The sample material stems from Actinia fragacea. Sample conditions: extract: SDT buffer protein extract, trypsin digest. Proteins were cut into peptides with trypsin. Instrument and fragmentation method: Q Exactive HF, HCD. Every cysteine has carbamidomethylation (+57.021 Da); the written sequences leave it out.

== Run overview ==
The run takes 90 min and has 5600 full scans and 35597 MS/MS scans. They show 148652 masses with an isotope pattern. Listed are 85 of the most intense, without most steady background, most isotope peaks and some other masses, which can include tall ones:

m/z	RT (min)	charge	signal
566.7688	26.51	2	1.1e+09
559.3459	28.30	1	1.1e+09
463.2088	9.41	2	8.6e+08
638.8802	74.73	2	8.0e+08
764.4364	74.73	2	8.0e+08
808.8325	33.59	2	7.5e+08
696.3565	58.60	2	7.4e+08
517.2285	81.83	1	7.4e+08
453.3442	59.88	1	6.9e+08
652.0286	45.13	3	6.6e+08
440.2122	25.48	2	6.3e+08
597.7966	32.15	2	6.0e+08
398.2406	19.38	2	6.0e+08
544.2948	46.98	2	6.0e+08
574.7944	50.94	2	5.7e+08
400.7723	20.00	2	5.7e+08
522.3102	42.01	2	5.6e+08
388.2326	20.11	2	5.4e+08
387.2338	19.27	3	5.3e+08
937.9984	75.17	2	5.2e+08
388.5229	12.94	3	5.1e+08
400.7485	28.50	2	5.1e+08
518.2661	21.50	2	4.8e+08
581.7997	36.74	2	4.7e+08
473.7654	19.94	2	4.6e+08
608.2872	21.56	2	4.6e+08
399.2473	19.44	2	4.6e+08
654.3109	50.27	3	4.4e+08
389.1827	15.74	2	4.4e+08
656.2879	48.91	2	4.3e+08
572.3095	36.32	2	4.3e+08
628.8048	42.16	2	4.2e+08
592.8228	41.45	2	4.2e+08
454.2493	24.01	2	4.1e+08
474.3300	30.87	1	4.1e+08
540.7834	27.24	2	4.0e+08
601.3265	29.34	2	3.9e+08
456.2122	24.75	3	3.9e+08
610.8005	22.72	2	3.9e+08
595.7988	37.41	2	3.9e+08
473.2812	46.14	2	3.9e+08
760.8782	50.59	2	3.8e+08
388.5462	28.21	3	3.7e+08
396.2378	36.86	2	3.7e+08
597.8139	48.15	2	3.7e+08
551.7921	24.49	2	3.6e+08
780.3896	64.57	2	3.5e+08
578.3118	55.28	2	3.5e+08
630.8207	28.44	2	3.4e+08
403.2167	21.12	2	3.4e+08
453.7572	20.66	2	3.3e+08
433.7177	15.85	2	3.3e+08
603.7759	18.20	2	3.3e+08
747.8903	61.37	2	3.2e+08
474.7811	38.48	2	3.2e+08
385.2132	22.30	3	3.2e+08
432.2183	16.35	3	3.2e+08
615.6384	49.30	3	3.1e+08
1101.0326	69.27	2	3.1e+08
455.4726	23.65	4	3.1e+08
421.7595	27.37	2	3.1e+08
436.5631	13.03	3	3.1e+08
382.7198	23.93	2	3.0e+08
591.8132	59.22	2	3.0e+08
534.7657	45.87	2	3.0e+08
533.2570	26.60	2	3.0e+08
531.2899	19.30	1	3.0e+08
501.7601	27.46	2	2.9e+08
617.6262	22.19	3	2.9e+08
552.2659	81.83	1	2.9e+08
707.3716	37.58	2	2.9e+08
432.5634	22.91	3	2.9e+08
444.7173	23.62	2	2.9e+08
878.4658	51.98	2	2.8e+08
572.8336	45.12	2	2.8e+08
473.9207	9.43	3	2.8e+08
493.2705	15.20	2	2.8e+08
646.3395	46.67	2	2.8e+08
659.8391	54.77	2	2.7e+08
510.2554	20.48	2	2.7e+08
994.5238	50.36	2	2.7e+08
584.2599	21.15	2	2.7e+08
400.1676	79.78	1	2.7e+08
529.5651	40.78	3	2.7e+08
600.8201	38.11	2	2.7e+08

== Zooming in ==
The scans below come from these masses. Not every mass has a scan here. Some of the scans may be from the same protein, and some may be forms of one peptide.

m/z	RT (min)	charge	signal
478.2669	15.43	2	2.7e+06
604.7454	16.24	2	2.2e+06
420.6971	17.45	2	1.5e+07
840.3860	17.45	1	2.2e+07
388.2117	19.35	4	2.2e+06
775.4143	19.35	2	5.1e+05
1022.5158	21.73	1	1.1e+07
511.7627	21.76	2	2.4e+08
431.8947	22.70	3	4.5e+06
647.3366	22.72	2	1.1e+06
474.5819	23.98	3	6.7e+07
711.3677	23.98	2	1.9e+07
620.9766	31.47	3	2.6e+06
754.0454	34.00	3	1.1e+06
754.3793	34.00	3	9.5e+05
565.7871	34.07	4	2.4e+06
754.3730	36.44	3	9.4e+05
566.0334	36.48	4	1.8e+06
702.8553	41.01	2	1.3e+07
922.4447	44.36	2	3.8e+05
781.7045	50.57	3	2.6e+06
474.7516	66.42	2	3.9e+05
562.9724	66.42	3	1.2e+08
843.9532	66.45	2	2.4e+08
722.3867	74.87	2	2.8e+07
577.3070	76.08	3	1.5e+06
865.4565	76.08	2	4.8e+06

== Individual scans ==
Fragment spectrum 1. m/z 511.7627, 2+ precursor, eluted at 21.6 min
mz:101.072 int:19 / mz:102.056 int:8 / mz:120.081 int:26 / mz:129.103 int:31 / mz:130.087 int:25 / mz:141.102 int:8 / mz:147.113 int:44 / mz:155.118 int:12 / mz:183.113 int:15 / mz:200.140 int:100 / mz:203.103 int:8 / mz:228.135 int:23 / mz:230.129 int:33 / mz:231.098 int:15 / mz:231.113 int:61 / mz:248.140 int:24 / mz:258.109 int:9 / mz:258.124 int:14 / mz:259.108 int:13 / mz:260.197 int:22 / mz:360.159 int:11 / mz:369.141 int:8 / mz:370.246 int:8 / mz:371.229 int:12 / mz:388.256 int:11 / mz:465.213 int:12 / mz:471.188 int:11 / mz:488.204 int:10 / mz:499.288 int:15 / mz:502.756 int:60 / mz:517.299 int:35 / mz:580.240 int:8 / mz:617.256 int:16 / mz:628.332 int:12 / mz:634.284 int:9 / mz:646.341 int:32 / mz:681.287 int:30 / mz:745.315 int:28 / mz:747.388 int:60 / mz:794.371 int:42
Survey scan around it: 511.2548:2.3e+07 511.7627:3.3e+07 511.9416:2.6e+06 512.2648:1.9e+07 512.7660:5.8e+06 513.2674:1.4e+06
Candidate: QFTEEQLK 99%
Labelled peaks: 747.388 [y(6)]; 502.756 [p-H2O^2+]; 147.113 [y(1)]; 517.299 [y(4)]; 646.341 [y(5)]; 129.103 [y(1)-H2O]; 745.315 [b(6)-H2O]; 120.081 [imm. F]; 130.087 [y(1)-NH3]; 248.140 [a(2)]; 260.197 [y(2)]; 101.072 [a(1)]; 617.256 [b(5)-H2O]; 499.288 [y(4)-H2O]; 231.098 [internal TE]; 258.124 [b(2)-H2O]; 259.108 [b(2)-NH3]; 371.229 [y(3)-NH3]; 628.332 [y(5)-H2O]; 388.256 [y(3)]; 360.159 [b(3)-NH3]; 258.109 [internal EQ]; 203.103 [internal TE-CO]; 370.246 [y(3)-H2O]; 102.056 [imm. E]

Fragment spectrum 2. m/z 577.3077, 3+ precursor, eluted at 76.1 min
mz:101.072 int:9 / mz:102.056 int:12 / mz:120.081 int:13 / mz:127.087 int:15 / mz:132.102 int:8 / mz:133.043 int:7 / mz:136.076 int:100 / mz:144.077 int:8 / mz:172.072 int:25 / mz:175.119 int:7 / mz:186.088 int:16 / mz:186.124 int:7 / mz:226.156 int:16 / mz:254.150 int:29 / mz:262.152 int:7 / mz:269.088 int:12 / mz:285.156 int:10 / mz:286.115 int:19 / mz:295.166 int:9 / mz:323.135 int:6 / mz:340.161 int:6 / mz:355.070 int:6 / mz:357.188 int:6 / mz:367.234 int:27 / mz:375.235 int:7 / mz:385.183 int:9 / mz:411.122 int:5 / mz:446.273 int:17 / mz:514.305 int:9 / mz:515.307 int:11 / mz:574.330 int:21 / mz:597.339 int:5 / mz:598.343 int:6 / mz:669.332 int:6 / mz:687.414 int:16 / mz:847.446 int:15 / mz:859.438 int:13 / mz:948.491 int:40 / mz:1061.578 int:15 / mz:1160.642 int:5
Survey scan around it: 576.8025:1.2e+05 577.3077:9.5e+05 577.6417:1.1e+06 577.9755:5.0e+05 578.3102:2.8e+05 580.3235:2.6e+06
Candidate: [Carbamyl]-QNVGQVITCLQALSR 90%
Labelled peaks: 948.491 [y(8)]; 172.072 [b(1)]; 574.330 [y(5)]; 286.115 [b(2)]; 446.273 [y(4)]; 687.414 [y(6)]; 186.088 [internal GQ]; 1061.578 [y(9)]; 847.446 [y(7)]; 269.088 [b(2)-NH3]; 285.156 [internal VGQ]; 385.183 [b(3)]; 101.072 [imm. Q]; 144.077 [a(1)]; 375.235 [y(3)]; 262.152 [y(2)]; 133.043 [imm. C(cam)]; 175.119 [y(1)]; 669.332 [b(6)]; 357.188 [a(3)]; 1160.642 [y(10)]

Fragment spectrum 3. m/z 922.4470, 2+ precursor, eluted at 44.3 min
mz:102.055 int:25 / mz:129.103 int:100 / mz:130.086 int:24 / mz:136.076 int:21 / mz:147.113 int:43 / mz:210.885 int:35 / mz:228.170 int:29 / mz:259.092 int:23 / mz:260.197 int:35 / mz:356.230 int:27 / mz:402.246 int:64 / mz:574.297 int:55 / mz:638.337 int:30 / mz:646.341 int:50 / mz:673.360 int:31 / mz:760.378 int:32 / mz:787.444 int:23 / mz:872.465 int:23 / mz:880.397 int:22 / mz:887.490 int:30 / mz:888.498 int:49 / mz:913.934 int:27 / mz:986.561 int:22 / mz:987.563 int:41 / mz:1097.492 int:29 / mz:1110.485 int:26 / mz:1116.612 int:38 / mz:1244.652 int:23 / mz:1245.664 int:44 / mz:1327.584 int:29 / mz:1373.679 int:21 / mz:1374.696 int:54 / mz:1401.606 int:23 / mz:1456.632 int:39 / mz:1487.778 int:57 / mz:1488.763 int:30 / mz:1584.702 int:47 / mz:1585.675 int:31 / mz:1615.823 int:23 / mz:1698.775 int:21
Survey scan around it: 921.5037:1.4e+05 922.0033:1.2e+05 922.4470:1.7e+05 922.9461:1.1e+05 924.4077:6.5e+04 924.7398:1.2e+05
Relative to scan 1, this peptide measures about 821.37 Da heavier. The peaks in common include scan 1's y(1), y(2) and y(5).
Candidate: [Gln->pyro-Glu]-QVDENPRQFTEEQLK 99%
Labelled peaks: 129.103 [y(1)-H2O]; 646.341 [y(5)]; 1584.702 [b(13)]; 147.113 [y(1)]; 1456.632 [b(12)]; 260.197 [y(2)]; 638.337 [y(10)^2+]; 1327.584 [b(11)]; 1097.492 [b(9)]; 913.934 [p-NH3^2+]; 102.055 [imm. E]; 130.086 [y(1)-NH3]

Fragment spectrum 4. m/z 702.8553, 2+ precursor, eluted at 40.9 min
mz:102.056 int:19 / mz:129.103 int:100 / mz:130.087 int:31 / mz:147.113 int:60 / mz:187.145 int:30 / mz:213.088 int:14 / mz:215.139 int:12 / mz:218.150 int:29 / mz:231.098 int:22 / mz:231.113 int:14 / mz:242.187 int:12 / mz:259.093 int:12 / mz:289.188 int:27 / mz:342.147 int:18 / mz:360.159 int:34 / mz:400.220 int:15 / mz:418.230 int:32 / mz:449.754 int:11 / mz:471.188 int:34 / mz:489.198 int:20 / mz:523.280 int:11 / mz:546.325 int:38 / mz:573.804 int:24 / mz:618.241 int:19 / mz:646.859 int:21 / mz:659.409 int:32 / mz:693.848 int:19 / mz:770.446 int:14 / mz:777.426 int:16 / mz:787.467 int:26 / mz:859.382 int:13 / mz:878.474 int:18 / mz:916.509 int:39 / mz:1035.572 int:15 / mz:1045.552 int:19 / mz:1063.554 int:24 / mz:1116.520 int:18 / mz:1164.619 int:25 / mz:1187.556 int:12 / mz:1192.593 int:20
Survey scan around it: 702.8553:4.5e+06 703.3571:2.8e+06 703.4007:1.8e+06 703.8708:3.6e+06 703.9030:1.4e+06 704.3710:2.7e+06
Candidate: [Gln->pyro-Glu]-QFTEEQLKEAAK 99%
Labelled peaks: 129.103 [y(1)-H2O]; 147.113 [y(1)]; 916.509 [y(8)]; 546.325 [y(5)]; 360.159 [b(3)]; 471.188 [b(4)-H2O]; 418.230 [y(4)]; 659.409 [y(6)]; 130.087 [y(1)-NH3]; 218.150 [y(2)]; 289.188 [y(3)]; 787.467 [y(7)]; 573.804 [y(10)^2+]; 231.098 [internal TE]; 489.198 [b(4)]; 618.241 [b(5)]; 102.056 [imm. E]; 1045.552 [y(9)]; 693.848 [p-H2O^2+]; 342.147 [b(3)-H2O]; 1116.520 [b(9)]; 400.220 [y(4)-H2O]; 213.088 [internal TE-H2O]; 231.113 [a(2)]; 770.446 [y(7)-NH3]; 859.382 [b(7)]; 242.187 [internal LK]; 1187.556 [b(10)]; 259.093 [internal EE]; 449.754 [y(8)-H2O^2+]; 523.280 [y(9)^2+]

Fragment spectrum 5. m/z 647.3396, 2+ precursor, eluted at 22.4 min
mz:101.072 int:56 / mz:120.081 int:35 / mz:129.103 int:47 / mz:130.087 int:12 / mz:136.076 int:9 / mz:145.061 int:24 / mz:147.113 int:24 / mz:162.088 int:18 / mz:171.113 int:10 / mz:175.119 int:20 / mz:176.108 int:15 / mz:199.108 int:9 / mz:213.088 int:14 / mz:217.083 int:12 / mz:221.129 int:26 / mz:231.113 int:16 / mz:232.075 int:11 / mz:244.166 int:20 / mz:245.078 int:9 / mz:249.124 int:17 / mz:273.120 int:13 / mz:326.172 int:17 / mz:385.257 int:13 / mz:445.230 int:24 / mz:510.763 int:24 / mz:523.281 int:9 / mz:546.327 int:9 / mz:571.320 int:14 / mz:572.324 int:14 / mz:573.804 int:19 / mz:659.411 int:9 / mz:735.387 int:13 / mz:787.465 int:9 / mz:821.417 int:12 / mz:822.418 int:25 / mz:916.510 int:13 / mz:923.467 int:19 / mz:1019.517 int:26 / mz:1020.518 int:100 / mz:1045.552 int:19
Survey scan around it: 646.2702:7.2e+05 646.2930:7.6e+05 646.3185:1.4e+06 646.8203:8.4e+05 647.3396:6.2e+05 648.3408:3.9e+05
Relative to scan 4, the neutral mass is about 111.03 Da lighter. The peaks in common include scan 4's y(1), y(5), y(6), y(7), y(8), y(9), y(9)^2+ and y(10)^2+. Shifted by that mass: scan 4's b(3) to 249.124 (b(2) here).
Candidate: FTEEQLKEAAK 99%
Labelled peaks: 101.072 [imm. Q]; 129.103 [y(1)-H2O]; 120.081 [imm. F]; 221.129 [a(2)]; 147.113 [y(1)]; 573.804 [y(10)^2+]; 1045.552 [y(9)]; 249.124 [b(2)]; 231.113 [b(2)-H2O]; 916.510 [y(8)]; 130.087 [y(1)-NH3]; 523.281 [y(9)^2+]; 659.411 [y(6)]; 546.327 [y(5)]; 787.465 [y(7)]

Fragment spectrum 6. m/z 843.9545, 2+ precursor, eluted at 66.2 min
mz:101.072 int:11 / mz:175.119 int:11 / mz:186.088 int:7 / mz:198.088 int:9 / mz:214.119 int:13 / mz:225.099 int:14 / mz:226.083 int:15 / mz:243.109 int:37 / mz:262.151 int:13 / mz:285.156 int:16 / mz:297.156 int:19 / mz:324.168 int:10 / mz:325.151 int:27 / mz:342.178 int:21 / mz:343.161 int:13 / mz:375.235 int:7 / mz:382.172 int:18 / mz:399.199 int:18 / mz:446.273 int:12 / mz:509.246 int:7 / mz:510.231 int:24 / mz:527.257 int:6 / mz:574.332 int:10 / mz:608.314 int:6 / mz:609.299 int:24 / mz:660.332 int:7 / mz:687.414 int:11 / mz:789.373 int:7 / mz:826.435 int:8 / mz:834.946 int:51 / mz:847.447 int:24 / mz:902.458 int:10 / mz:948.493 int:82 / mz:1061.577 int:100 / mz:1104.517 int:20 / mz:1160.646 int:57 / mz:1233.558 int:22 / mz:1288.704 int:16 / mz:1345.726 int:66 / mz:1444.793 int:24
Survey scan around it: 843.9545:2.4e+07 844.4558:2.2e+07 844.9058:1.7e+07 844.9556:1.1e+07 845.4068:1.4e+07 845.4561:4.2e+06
Relative to scan 2, this peptide measures about 43.01 Da lighter. The peaks in common include scan 2's y(3), y(4), y(5), y(6), y(7), y(8), y(9) and y(10). Shifted by that mass: that scan's b(2) to 243.109, b(3) to 342.178.
Candidate: QNVGQVITCLQALSR 99%
Labelled peaks: 1061.577 [y(9)]; 948.493 [y(8)]; 1345.726 [y(12)]; 1160.646 [y(10)]; 834.946 [p-H2O^2+]; 243.109 [b(2)]; 325.151 [b(3)-NH3]; 609.299 [b(6)-NH3]; 510.231 [b(5)-NH3]; 1444.793 [y(13)]; 847.447 [y(7)]; 342.178 [b(3)]; 382.172 [b(4)-NH3]; 399.199 [b(4)]; 285.156 [internal VGQ]; 1288.704 [y(11)]; 226.083 [b(2)-NH3]; 225.099 [b(2)-H2O]; 262.151 [y(2)]; 446.273 [y(4)]; 101.072 [a(1)]; 175.119 [y(1)]; 687.414 [y(6)]; 574.332 [y(5)]; 324.168 [b(3)-H2O]; 375.235 [y(3)]; 509.246 [b(5)-H2O]; 186.088 [internal GQ]; 527.257 [b(5)]; 608.314 [b(6)-H2O]
Looks chimeric with: VNELESDLEAAVEDR (2+, m/z 844.91): 214.119 [b(2)]; 343.161 [b(3)]; 660.332 [y(6)]; 789.373 [y(7)]; 902.458 [y(8)]; 1104.517 [y(10)]; 1233.558 [y(11)]

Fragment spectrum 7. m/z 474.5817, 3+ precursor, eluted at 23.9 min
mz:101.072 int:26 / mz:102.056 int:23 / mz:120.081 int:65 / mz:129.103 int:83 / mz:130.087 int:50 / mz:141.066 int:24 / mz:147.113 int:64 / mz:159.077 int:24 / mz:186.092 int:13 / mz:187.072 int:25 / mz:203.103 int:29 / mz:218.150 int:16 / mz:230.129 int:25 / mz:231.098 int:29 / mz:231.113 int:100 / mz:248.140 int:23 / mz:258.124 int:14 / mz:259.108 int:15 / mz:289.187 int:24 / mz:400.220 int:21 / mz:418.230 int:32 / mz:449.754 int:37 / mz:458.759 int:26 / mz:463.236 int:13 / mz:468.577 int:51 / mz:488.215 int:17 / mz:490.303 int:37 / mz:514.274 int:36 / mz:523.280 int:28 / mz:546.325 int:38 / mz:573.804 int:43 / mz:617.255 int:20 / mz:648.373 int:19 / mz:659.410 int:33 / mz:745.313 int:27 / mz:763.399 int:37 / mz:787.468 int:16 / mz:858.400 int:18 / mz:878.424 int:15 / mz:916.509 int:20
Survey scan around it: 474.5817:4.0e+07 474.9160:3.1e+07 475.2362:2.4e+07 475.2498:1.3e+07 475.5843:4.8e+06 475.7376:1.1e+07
Relative to scan 4, the neutral mass is about 17.03 Da heavier. The peaks in common include that scan's y(3), y(4), y(5), y(6), y(7), y(8), y(9)^2+ and y(10)^2+.
Candidate: QFTEEQLKEAAK 99%
Labelled peaks: 129.103 [y(1)-H2O]; 120.081 [imm. F]; 147.113 [y(1)]; 468.577 [p-H2O^3+]; 130.087 [y(1)-NH3]; 573.804 [y(10)^2+]; 546.325 [y(5)]; 449.754 [y(8)-H2O^2+]; 514.274 [y(9)-H2O^2+]; 659.410 [y(6)]; 418.230 [y(4)]; 203.103 [internal TE-CO]; 231.098 [internal TE]; 523.280 [y(9)^2+]; 745.313 [b(6)-H2O]; 458.759 [y(8)^2+]; 101.072 [a(1)]; 289.187 [y(3)]; 248.140 [a(2)]; 102.056 [imm. E]; 400.220 [y(4)-H2O]; 916.509 [y(8)]; 617.255 [b(5)-H2O]; 858.400 [b(7)-H2O]; 488.215 [b(4)-H2O]; 218.150 [y(2)]; 787.468 [y(7)]; 259.108 [b(2)-NH3]; 258.124 [b(2)-H2O]
Looks chimeric with: ADDGTPFVK (2+, m/z 475.24): 187.072 [b(2)]; 490.303 [y(4)]; 648.373 [y(6)]; 763.399 [y(7)]; 878.424 [y(8)]

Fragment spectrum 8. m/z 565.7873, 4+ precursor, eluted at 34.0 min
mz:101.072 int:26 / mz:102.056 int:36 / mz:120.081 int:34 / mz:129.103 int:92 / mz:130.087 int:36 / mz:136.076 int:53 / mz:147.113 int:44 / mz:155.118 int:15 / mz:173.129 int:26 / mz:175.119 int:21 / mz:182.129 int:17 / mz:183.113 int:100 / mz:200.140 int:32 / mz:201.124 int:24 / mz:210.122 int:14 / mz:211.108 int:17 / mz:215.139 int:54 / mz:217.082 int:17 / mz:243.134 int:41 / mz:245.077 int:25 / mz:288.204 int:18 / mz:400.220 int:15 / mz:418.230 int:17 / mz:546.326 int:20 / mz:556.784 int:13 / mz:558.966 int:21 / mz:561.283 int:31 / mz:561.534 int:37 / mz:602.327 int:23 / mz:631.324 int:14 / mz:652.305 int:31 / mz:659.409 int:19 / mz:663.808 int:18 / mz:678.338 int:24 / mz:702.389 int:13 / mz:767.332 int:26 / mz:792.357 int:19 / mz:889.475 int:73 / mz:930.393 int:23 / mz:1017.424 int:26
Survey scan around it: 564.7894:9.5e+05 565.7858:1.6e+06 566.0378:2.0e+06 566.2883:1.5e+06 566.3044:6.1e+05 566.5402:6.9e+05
Compared with scan 7, this peptide measures about 838.40 Da heavier. Shared peaks include that scan's y(1), y(4), y(5) and y(6).
Candidate: QVDENPRQFTEEQLKEAAK 90%
Labelled peaks: 129.103 [y(1)-H2O]; 147.113 [y(1)]; 561.534 [p-NH3^4+]; 130.087 [y(1)-NH3]; 102.056 [imm. E]; 120.081 [imm. F]; 200.140 [a(2)]; 561.283 [p-H2O^4+]; 101.072 [a(1)]; 201.124 [y(2)-NH3]; 678.338 [y(17)^3+]; 558.966 [y(14)^3+]; 546.326 [y(5)]; 659.409 [y(6)]; 792.357 [b(13)-H2O^2+]; 663.808 [b(11)-H2O^2+]; 418.230 [y(4)]; 211.108 [b(2)-NH3]; 400.220 [y(4)-H2O]; 210.122 [b(2)-H2O]

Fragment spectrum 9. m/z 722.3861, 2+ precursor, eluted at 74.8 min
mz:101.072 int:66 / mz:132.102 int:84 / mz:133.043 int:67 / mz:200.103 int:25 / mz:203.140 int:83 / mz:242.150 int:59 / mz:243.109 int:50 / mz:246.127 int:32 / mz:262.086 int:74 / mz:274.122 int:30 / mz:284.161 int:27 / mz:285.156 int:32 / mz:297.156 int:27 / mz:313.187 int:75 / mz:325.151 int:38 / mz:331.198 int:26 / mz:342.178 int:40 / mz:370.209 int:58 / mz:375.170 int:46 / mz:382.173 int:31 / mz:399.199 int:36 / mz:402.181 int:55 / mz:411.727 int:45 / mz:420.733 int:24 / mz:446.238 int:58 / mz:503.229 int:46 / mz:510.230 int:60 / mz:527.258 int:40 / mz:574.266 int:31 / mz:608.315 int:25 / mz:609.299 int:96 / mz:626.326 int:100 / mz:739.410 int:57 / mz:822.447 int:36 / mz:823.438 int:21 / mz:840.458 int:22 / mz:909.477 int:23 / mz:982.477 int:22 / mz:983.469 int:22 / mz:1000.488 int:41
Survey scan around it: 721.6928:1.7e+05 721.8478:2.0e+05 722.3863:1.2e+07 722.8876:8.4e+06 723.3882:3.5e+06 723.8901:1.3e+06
Relative to scan 6, the neutral mass is about 243.14 Da lighter. Recurring here: that scan's b(2), b(3), b(4) and b(5). Shifted by that mass: that scan's y(3) to 132.102 (y(1) here), y(4) to 203.140 (y(2) here), y(5) to 331.198 (y(3) here).
Candidate: QNVGQVITCLQAL 99%
Labelled peaks: 626.326 [b(6)]; 609.299 [b(6)-NH3]; 132.102 [y(1)]; 203.140 [y(2)]; 313.187 [y(3)-H2O]; 262.086 [internal TC]; 133.043 [imm. C(cam)]; 101.072 [a(1)]; 510.230 [b(5)-NH3]; 242.150 [internal LQ]; 739.410 [b(7)]; 402.181 [internal CLQ]; 243.109 [b(2)]; 375.170 [internal ITC]; 503.229 [internal TCLQ]; 1000.488 [b(9)]; 527.258 [b(5)]; 342.178 [b(3)]; 325.151 [b(3)-NH3]; 399.199 [b(4)]; 822.447 [b(8)-H2O]; 246.127 [internal CL-CO]; 285.156 [internal VGQ]; 382.173 [b(4)-NH3]; 274.122 [internal CL]; 331.198 [y(3)]; 608.315 [b(6)-H2O]; 200.103 [internal QA]; 840.458 [b(8)]; 983.469 [b(9)-NH3]; 982.477 [b(9)-H2O]; 823.438 [b(8)-NH3]

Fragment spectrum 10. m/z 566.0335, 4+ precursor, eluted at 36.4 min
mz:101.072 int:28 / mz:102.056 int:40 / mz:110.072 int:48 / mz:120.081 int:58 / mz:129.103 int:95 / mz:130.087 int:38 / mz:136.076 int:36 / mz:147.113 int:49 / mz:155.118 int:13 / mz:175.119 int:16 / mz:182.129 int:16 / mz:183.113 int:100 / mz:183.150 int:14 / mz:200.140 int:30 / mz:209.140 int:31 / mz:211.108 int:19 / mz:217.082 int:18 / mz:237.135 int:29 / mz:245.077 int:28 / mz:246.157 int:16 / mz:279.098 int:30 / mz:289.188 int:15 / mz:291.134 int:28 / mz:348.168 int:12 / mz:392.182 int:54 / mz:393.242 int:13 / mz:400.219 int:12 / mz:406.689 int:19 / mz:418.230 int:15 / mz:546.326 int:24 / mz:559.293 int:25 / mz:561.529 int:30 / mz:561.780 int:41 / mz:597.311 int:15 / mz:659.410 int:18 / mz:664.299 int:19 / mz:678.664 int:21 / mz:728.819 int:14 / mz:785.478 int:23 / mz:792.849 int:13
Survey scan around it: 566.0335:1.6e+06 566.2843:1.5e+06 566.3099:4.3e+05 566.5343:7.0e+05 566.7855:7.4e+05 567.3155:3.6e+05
Candidate: QVDEN[Deamidated]PRQFTEEQLKEAAK 35%; alternatively Q[Deamidated]VDENPRQFTEEQLKEAAK 20%; alternatively QVDENPRQ[Deamidated]FTEEQLKEAAK 15%; alternatively QVDENPRQFTEEQ[Deamidated]LKEAAK 10%; alternatively something else 20%
The fragments leave the site open.
Labelled peaks for the first candidate: 129.103 [y(1)-H2O]; 120.081 [imm. F]; 147.113 [y(1)]; 561.780 [p-NH3^4+]; 102.056 [imm. E]; 130.087 [y(1)-NH3]; 200.140 [a(2)]; 561.529 [p-H2O^4+]; 101.072 [a(1)]; 546.326 [y(5)]; 678.664 [y(17)^3+]; 211.108 [b(2)-NH3]; 664.299 [b(11)-H2O^2+]; 659.410 [y(6)]; 289.188 [y(3)]; 597.311 [y(15)^3+]; 418.230 [y(4)]; 728.819 [b(12)-H2O^2+]; 792.849 [b(13)-H2O^2+]; 400.219 [y(4)-H2O]

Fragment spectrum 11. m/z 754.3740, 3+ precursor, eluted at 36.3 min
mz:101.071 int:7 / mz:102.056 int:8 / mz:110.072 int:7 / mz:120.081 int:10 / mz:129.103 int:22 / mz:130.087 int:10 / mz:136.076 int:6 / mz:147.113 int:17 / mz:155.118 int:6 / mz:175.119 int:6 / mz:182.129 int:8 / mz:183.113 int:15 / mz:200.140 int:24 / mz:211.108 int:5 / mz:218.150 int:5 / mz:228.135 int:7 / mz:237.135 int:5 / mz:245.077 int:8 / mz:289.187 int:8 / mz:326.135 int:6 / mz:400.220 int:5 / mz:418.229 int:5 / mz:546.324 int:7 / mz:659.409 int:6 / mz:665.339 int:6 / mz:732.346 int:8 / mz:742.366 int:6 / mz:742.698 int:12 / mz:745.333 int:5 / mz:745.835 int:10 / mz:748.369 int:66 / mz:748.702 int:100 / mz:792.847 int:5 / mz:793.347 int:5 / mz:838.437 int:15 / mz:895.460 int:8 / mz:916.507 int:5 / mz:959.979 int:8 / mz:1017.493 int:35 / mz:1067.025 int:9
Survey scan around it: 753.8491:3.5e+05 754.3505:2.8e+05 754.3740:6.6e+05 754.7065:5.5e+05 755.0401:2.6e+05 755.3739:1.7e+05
Compared with scan 8, the neutral mass is about 0.98 Da heavier. Recurring here: that scan's y(1), y(4), y(5) and y(6).
Candidate: QVDENPRQ[Deamidated]FTEEQLKEAAK 80%; alternatively QVDENPRQFTEEQ[Deamidated]LKEAAK 10%
The fragments leave the site open.
Labelled peaks for the first candidate: 748.702 [p-NH3^3+]; 748.369 [p-H2O^3+]; 1017.493 [y(17)^2+]; 200.140 [a(2)]; 129.103 [y(1)-H2O]; 147.113 [y(1)]; 838.437 [y(14)^2+]; 120.081 [imm. F]; 130.087 [y(1)-NH3]; 1067.025 [y(18)^2+]; 102.056 [imm. E]; 289.187 [y(3)]; 959.979 [y(16)^2+]; 245.077 [internal DE]; 895.460 [y(15)^2+]; 101.071 [a(1)]; 546.324 [y(5)]; 228.135 [b(2)]; 659.409 [y(6)]; 326.135 [b(3)-NH3]; 793.347 [b(13)-NH3^2+]; 916.507 [y(8)]; 218.150 [y(2)]; 418.229 [y(4)]; 400.220 [y(4)-H2O]; 792.847 [b(13)-H2O^2+]; 211.108 [b(2)-NH3]

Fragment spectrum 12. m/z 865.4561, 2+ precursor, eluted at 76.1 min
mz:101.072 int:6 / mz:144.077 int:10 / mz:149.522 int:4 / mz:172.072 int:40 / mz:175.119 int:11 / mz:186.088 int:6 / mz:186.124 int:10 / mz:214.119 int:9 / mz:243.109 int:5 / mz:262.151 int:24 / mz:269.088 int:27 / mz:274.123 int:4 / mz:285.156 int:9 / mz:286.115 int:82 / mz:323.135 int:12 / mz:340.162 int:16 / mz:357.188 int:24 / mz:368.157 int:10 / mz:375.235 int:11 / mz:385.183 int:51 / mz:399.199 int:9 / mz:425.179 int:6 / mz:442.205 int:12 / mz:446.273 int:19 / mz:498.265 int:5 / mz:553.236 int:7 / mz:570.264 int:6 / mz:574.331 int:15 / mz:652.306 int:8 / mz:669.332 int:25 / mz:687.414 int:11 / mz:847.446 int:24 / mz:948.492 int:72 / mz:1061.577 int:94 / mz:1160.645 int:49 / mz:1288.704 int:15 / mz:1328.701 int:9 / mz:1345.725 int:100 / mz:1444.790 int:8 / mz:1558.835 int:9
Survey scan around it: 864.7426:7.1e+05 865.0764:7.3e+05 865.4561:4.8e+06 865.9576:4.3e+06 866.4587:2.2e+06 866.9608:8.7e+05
The same neutral mass as scan 2, in a different charge state and at about the same time. Recurring here: scan 2's y(3), y(4), y(5), y(6), y(7), y(8), y(9) and y(10).
Candidate: [Carbamyl]-QNVGQVITCLQALSR 85%; alternatively something else 15%
Labelled peaks: 1345.725 [y(12)]; 1061.577 [y(9)]; 286.115 [b(2)]; 948.492 [y(8)]; 385.183 [b(3)]; 1160.645 [y(10)]; 172.072 [b(1)]; 269.088 [b(2)-NH3]; 669.332 [b(6)]; 262.151 [y(2)]; 357.188 [a(3)]; 847.446 [y(7)]; 446.273 [y(4)]; 1288.704 [y(11)]; 574.331 [y(5)]; 442.205 [b(4)]; 375.235 [y(3)]; 175.119 [y(1)]; 687.414 [y(6)]; 186.124 [internal NV-CO]; 368.157 [b(3)-NH3]; 144.077 [a(1)]; 285.156 [internal VGQ]; 1558.835 [y(14)]; 399.199 [internal NVGQ]; 214.119 [internal NV]; 1328.701 [y(12)-NH3]; 652.306 [b(6)-NH3]; 1444.790 [y(13)]; 553.236 [b(5)-NH3]; 186.088 [internal GQ]; 570.264 [b(5)]; 425.179 [b(4)-NH3]; 101.072 [imm. Q]; 274.123 [internal CL]

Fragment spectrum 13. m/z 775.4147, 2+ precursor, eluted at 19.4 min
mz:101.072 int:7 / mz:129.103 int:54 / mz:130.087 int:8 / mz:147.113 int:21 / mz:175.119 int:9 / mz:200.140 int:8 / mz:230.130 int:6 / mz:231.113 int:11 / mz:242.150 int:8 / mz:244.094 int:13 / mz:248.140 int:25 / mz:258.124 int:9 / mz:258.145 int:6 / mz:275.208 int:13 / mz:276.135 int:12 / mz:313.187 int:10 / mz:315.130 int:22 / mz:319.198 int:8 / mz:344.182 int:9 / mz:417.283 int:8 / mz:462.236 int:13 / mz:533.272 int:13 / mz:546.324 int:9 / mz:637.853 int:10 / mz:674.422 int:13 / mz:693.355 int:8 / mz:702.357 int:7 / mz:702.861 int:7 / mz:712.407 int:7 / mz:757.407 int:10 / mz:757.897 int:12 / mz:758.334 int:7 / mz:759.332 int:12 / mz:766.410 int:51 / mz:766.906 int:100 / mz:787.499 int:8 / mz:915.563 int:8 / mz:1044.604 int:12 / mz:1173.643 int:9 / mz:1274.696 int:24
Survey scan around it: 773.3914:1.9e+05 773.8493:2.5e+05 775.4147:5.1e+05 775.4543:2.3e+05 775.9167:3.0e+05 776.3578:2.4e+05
Compared with scan 7, this peptide measures about 128.09 Da heavier. Shared peaks include that scan's y(1). Moved by the same mass: scan 7's y(3) to 417.283 (y(4) here), y(4) to 546.324 (y(5) here), y(5) to 674.422 (y(6) here), y(6) to 787.499 (y(7) here), y(7) to 915.563 (y(8) here).
Candidate: QFTEEQLKEAAKK 99%
Labelled peaks: 766.906 [p-NH3^2+]; 129.103 [y(1)-H2O]; 766.410 [p-H2O^2+]; 248.140 [a(2)]; 1274.696 [y(11)]; 147.113 [y(1)]; 275.208 [y(2)]; 674.422 [y(6)]; 276.135 [b(2)]; 1044.604 [y(9)]; 637.853 [y(11)^2+]; 546.324 [y(5)]; 1173.643 [y(10)]; 258.124 [b(2)-H2O]; 200.140 [internal AK]; 242.150 [internal QL]; 130.087 [y(1)-NH3]; 915.563 [y(8)]; 693.355 [b(12)-H2O^2+]; 787.499 [y(7)]; 417.283 [y(4)]; 101.072 [a(1)]; 702.861 [b(12)^2+ 13C]; 702.357 [b(12)^2+]; 258.145 [internal KE]

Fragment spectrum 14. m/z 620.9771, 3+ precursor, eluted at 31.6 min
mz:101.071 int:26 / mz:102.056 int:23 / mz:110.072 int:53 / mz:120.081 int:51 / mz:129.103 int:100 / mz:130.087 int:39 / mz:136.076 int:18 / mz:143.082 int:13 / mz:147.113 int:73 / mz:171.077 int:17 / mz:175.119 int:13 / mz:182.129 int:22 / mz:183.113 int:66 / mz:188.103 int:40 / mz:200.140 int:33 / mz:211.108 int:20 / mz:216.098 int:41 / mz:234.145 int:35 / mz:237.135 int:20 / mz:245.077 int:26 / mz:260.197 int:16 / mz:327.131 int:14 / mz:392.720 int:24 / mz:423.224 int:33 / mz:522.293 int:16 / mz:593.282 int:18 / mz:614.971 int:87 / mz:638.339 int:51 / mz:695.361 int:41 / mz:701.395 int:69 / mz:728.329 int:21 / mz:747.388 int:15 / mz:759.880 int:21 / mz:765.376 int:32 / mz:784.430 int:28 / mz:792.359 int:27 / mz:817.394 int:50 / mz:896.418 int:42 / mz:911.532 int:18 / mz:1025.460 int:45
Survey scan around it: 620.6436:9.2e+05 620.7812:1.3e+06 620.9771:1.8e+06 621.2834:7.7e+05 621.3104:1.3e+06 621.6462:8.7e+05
Against scan 3, this peptide measures about 17.03 Da heavier. Recurring here: scan 3's y(1), y(2) and y(10)^2+.
Candidate: QVDENPRQFTEEQLK 99%
Labelled peaks: 129.103 [y(1)-H2O]; 614.971 [p-H2O^3+]; 147.113 [y(1)]; 120.081 [imm. F]; 638.339 [y(10)^2+]; 817.394 [y(13)^2+]; 695.361 [y(11)^2+]; 130.087 [y(1)-NH3]; 200.140 [a(2)]; 792.359 [b(13)-H2O^2+]; 101.071 [a(1)]; 245.077 [internal DE]; 102.056 [imm. E]; 759.880 [y(12)^2+]; 728.329 [b(12)-H2O^2+]; 211.108 [b(2)-NH3]; 260.197 [y(2)]; 747.388 [y(6)]

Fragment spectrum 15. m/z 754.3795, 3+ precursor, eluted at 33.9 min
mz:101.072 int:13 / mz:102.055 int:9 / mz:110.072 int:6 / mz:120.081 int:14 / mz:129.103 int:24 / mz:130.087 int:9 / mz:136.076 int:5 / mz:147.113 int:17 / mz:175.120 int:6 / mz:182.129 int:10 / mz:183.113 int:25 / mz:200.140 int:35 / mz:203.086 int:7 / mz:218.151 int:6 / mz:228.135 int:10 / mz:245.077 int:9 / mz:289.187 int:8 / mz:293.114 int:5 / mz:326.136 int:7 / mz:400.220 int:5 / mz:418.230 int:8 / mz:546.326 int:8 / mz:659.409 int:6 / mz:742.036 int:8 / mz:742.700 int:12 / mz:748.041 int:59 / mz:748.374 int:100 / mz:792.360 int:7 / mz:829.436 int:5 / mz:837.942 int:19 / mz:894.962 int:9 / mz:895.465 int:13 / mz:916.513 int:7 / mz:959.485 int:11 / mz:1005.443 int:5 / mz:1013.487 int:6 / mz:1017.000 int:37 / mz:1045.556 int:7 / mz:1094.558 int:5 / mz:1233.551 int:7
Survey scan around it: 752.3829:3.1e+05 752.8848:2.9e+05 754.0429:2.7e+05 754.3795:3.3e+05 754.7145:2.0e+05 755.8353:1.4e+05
Candidate: QVDENPRQFTEEQLKEAAK as its M+1 isotope 98%
Labelled peaks: 748.374 [p-NH3^3+]; 748.041 [p-H2O^3+]; 1017.000 [y(17)^2+]; 200.140 [a(2)]; 129.103 [y(1)-H2O]; 837.942 [y(14)^2+]; 147.113 [y(1)]; 120.081 [imm. F]; 101.072 [a(1)]; 895.465 [y(15)^2+ 13C]; 959.485 [y(16)^2+]; 228.135 [b(2)]; 894.962 [y(15)^2+]; 245.077 [internal DE]; 130.087 [y(1)-NH3]; 102.055 [imm. E]; 418.230 [y(4)]; 546.326 [y(5)]; 289.187 [y(3)]; 792.360 [b(13)-H2O^2+]; 1045.556 [y(9)]; 326.136 [b(3)-NH3]; 916.513 [y(8)]; 218.151 [y(2)]; 659.409 [y(6)]; 1013.487 [b(17)-NH3^2+]; 400.220 [y(4)-H2O]; 829.436 [y(14)-NH3^2+]

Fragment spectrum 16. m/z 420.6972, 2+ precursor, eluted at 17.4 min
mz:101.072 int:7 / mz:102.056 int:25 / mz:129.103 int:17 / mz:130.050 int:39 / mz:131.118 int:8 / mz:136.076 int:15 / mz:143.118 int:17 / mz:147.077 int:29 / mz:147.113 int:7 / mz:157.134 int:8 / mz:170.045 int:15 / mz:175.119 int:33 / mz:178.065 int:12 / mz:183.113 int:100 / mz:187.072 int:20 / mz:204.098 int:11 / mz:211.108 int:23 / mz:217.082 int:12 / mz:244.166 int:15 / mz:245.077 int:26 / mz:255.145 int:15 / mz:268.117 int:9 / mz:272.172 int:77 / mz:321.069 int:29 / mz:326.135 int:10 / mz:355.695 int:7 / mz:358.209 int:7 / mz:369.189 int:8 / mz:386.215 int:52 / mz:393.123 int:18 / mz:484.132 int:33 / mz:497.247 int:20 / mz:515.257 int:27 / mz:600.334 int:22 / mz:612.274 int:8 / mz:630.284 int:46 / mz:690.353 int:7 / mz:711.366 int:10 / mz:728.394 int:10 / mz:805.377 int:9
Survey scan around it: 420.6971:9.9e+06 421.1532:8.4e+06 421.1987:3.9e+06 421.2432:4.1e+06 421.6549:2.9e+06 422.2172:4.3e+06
Candidate: [Gln->pyro-Glu]-QVDENPR 99%
Labelled peaks: 183.113 [a(2)]; 272.172 [y(2)]; 386.215 [y(3)]; 630.284 [y(5)]; 175.119 [y(1)]; 515.257 [y(4)]; 245.077 [internal DE]; 102.056 [imm. E]; 211.108 [b(2)]; 497.247 [y(4)-H2O]; 255.145 [y(2)-NH3]; 217.082 [internal DE-CO]; 326.135 [b(3)]; 369.189 [y(3)-NH3]; 612.274 [y(5)-H2O]; 101.072 [imm. Q]

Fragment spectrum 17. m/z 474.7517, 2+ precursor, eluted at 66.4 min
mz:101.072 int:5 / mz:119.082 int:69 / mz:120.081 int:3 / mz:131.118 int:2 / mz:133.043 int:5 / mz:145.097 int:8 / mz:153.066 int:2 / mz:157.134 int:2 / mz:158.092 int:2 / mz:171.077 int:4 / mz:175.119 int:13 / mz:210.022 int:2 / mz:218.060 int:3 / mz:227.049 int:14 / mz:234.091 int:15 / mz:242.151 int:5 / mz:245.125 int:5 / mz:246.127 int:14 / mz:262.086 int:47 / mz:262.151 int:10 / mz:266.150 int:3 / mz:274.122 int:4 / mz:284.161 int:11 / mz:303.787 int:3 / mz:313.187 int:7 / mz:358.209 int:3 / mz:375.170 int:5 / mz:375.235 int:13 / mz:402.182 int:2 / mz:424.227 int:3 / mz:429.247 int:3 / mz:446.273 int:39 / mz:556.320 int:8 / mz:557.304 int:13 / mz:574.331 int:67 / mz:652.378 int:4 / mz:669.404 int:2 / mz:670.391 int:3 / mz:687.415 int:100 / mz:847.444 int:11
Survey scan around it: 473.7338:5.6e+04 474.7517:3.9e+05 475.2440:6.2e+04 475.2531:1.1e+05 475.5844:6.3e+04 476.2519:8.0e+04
Compared with scan 6, the neutral mass is about 738.41 Da lighter. The two peak together, so the shorter may have broken off the longer in the ion source. Shared peaks include scan 6's y(1), y(2), y(3), y(4), y(5), y(6) and y(7).
Candidate: TCLQALSR 99%
Labelled peaks: 687.415 [y(6)]; 574.331 [y(5)]; 262.086 [b(2)]; 446.273 [y(4)]; 234.091 [a(2)]; 246.127 [internal CL-CO]; 175.119 [y(1)]; 557.304 [y(5)-NH3]; 375.235 [y(3)]; 847.444 [y(7)]; 262.151 [y(2)]; 556.320 [y(5)-H2O]; 313.187 [internal LQA]; 101.072 [imm. Q]; 242.151 [internal LQ]; 375.170 [b(3)]; 245.125 [y(2)-NH3]; 133.043 [imm. C(cam)]; 274.122 [internal CL]; 424.227 [y(7)^2+]; 670.391 [y(6)-NH3]; 429.247 [y(4)-NH3]; 358.209 [y(3)-NH3]; 402.182 [internal CLQ]; 669.404 [y(6)-H2O]; 158.092 [y(1)-NH3]

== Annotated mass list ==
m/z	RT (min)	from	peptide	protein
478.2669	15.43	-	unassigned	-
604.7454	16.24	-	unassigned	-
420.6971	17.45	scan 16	[Gln->pyro-Glu]-QVDENPR	Myophilin-like isoform X1 (A0A6P8IMJ4)
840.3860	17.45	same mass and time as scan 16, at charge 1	[Gln->pyro-Glu]-QVDENPR	Myophilin-like isoform X1 (A0A6P8IMJ4)
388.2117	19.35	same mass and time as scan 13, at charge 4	QFTEEQLKEAAKK	Myophilin-like isoform X1 (A0A6P8IMJ4)
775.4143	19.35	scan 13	QFTEEQLKEAAKK	Myophilin-like isoform X1 (A0A6P8IMJ4)
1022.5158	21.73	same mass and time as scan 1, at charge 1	QFTEEQLK	Myophilin-like isoform X1 (A0A6P8IMJ4)
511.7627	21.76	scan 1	QFTEEQLK	Myophilin-like isoform X1 (A0A6P8IMJ4)
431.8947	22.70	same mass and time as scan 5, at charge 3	FTEEQLKEAAK	Myophilin-like isoform X1 (A0A6P8IMJ4)
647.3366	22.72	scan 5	FTEEQLKEAAK	Myophilin-like isoform X1 (A0A6P8IMJ4)
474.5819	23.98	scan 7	QFTEEQLKEAAK	Myophilin-like isoform X1 (A0A6P8IMJ4)
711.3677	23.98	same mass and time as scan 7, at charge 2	QFTEEQLKEAAK	Myophilin-like isoform X1 (A0A6P8IMJ4)
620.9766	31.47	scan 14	QVDENPRQFTEEQLK	Myophilin-like isoform X1 (A0A6P8IMJ4)
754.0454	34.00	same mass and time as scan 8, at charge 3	QVDENPRQFTEEQLKEAAK	Myophilin-like isoform X1 (A0A6P8IMJ4)
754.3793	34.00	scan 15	QVDENPRQFTEEQLKEAAK as its M+1 isotope	Myophilin-like isoform X1 (A0A6P8IMJ4)
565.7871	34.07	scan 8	QVDENPRQFTEEQLKEAAK	Myophilin-like isoform X1 (A0A6P8IMJ4)
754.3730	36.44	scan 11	QVDENPRQ[Deamidated]FTEEQLKEAAK (site uncertain)	Myophilin-like isoform X1 (A0A6P8IMJ4)
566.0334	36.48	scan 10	QVDEN[Deamidated]PRQFTEEQLKEAAK (only a guess)	Myophilin-like isoform X1 (A0A6P8IMJ4), if the peptide is right
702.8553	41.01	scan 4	[Gln->pyro-Glu]-QFTEEQLKEAAK	Myophilin-like isoform X1 (A0A6P8IMJ4)
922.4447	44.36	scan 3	[Gln->pyro-Glu]-QVDENPRQFTEEQLK	Myophilin-like isoform X1 (A0A6P8IMJ4)
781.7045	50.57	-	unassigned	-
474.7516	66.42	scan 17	TCLQALSR	Myophilin-like isoform X1 (A0A6P8IMJ4)
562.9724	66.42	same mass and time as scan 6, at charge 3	QNVGQVITCLQALSR	Myophilin-like isoform X1 (A0A6P8IMJ4)
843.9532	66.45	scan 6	QNVGQVITCLQALSR	Myophilin-like isoform X1 (A0A6P8IMJ4)
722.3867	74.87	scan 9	QNVGQVITCLQAL	Myophilin-like isoform X1 (A0A6P8IMJ4)
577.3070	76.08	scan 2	[Carbamyl]-QNVGQVITCLQALSR	Myophilin-like isoform X1 (A0A6P8IMJ4)
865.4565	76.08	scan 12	[Carbamyl]-QNVGQVITCLQALSR	Myophilin-like isoform X1 (A0A6P8IMJ4)

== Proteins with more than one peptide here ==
- Scans 1, 2, 3, 4, 5, 6, 7, 8, 9, 11, 12, 13, 14, 15, 16 and 17: 10 peptides of Myophilin-like isoform X1 (LOC116302598, A0A6P8IMJ4, Actinia tenebrosa). These scans cover residues 120-134 and 150-169 of its 171 residues. Scan 10 may belong here too.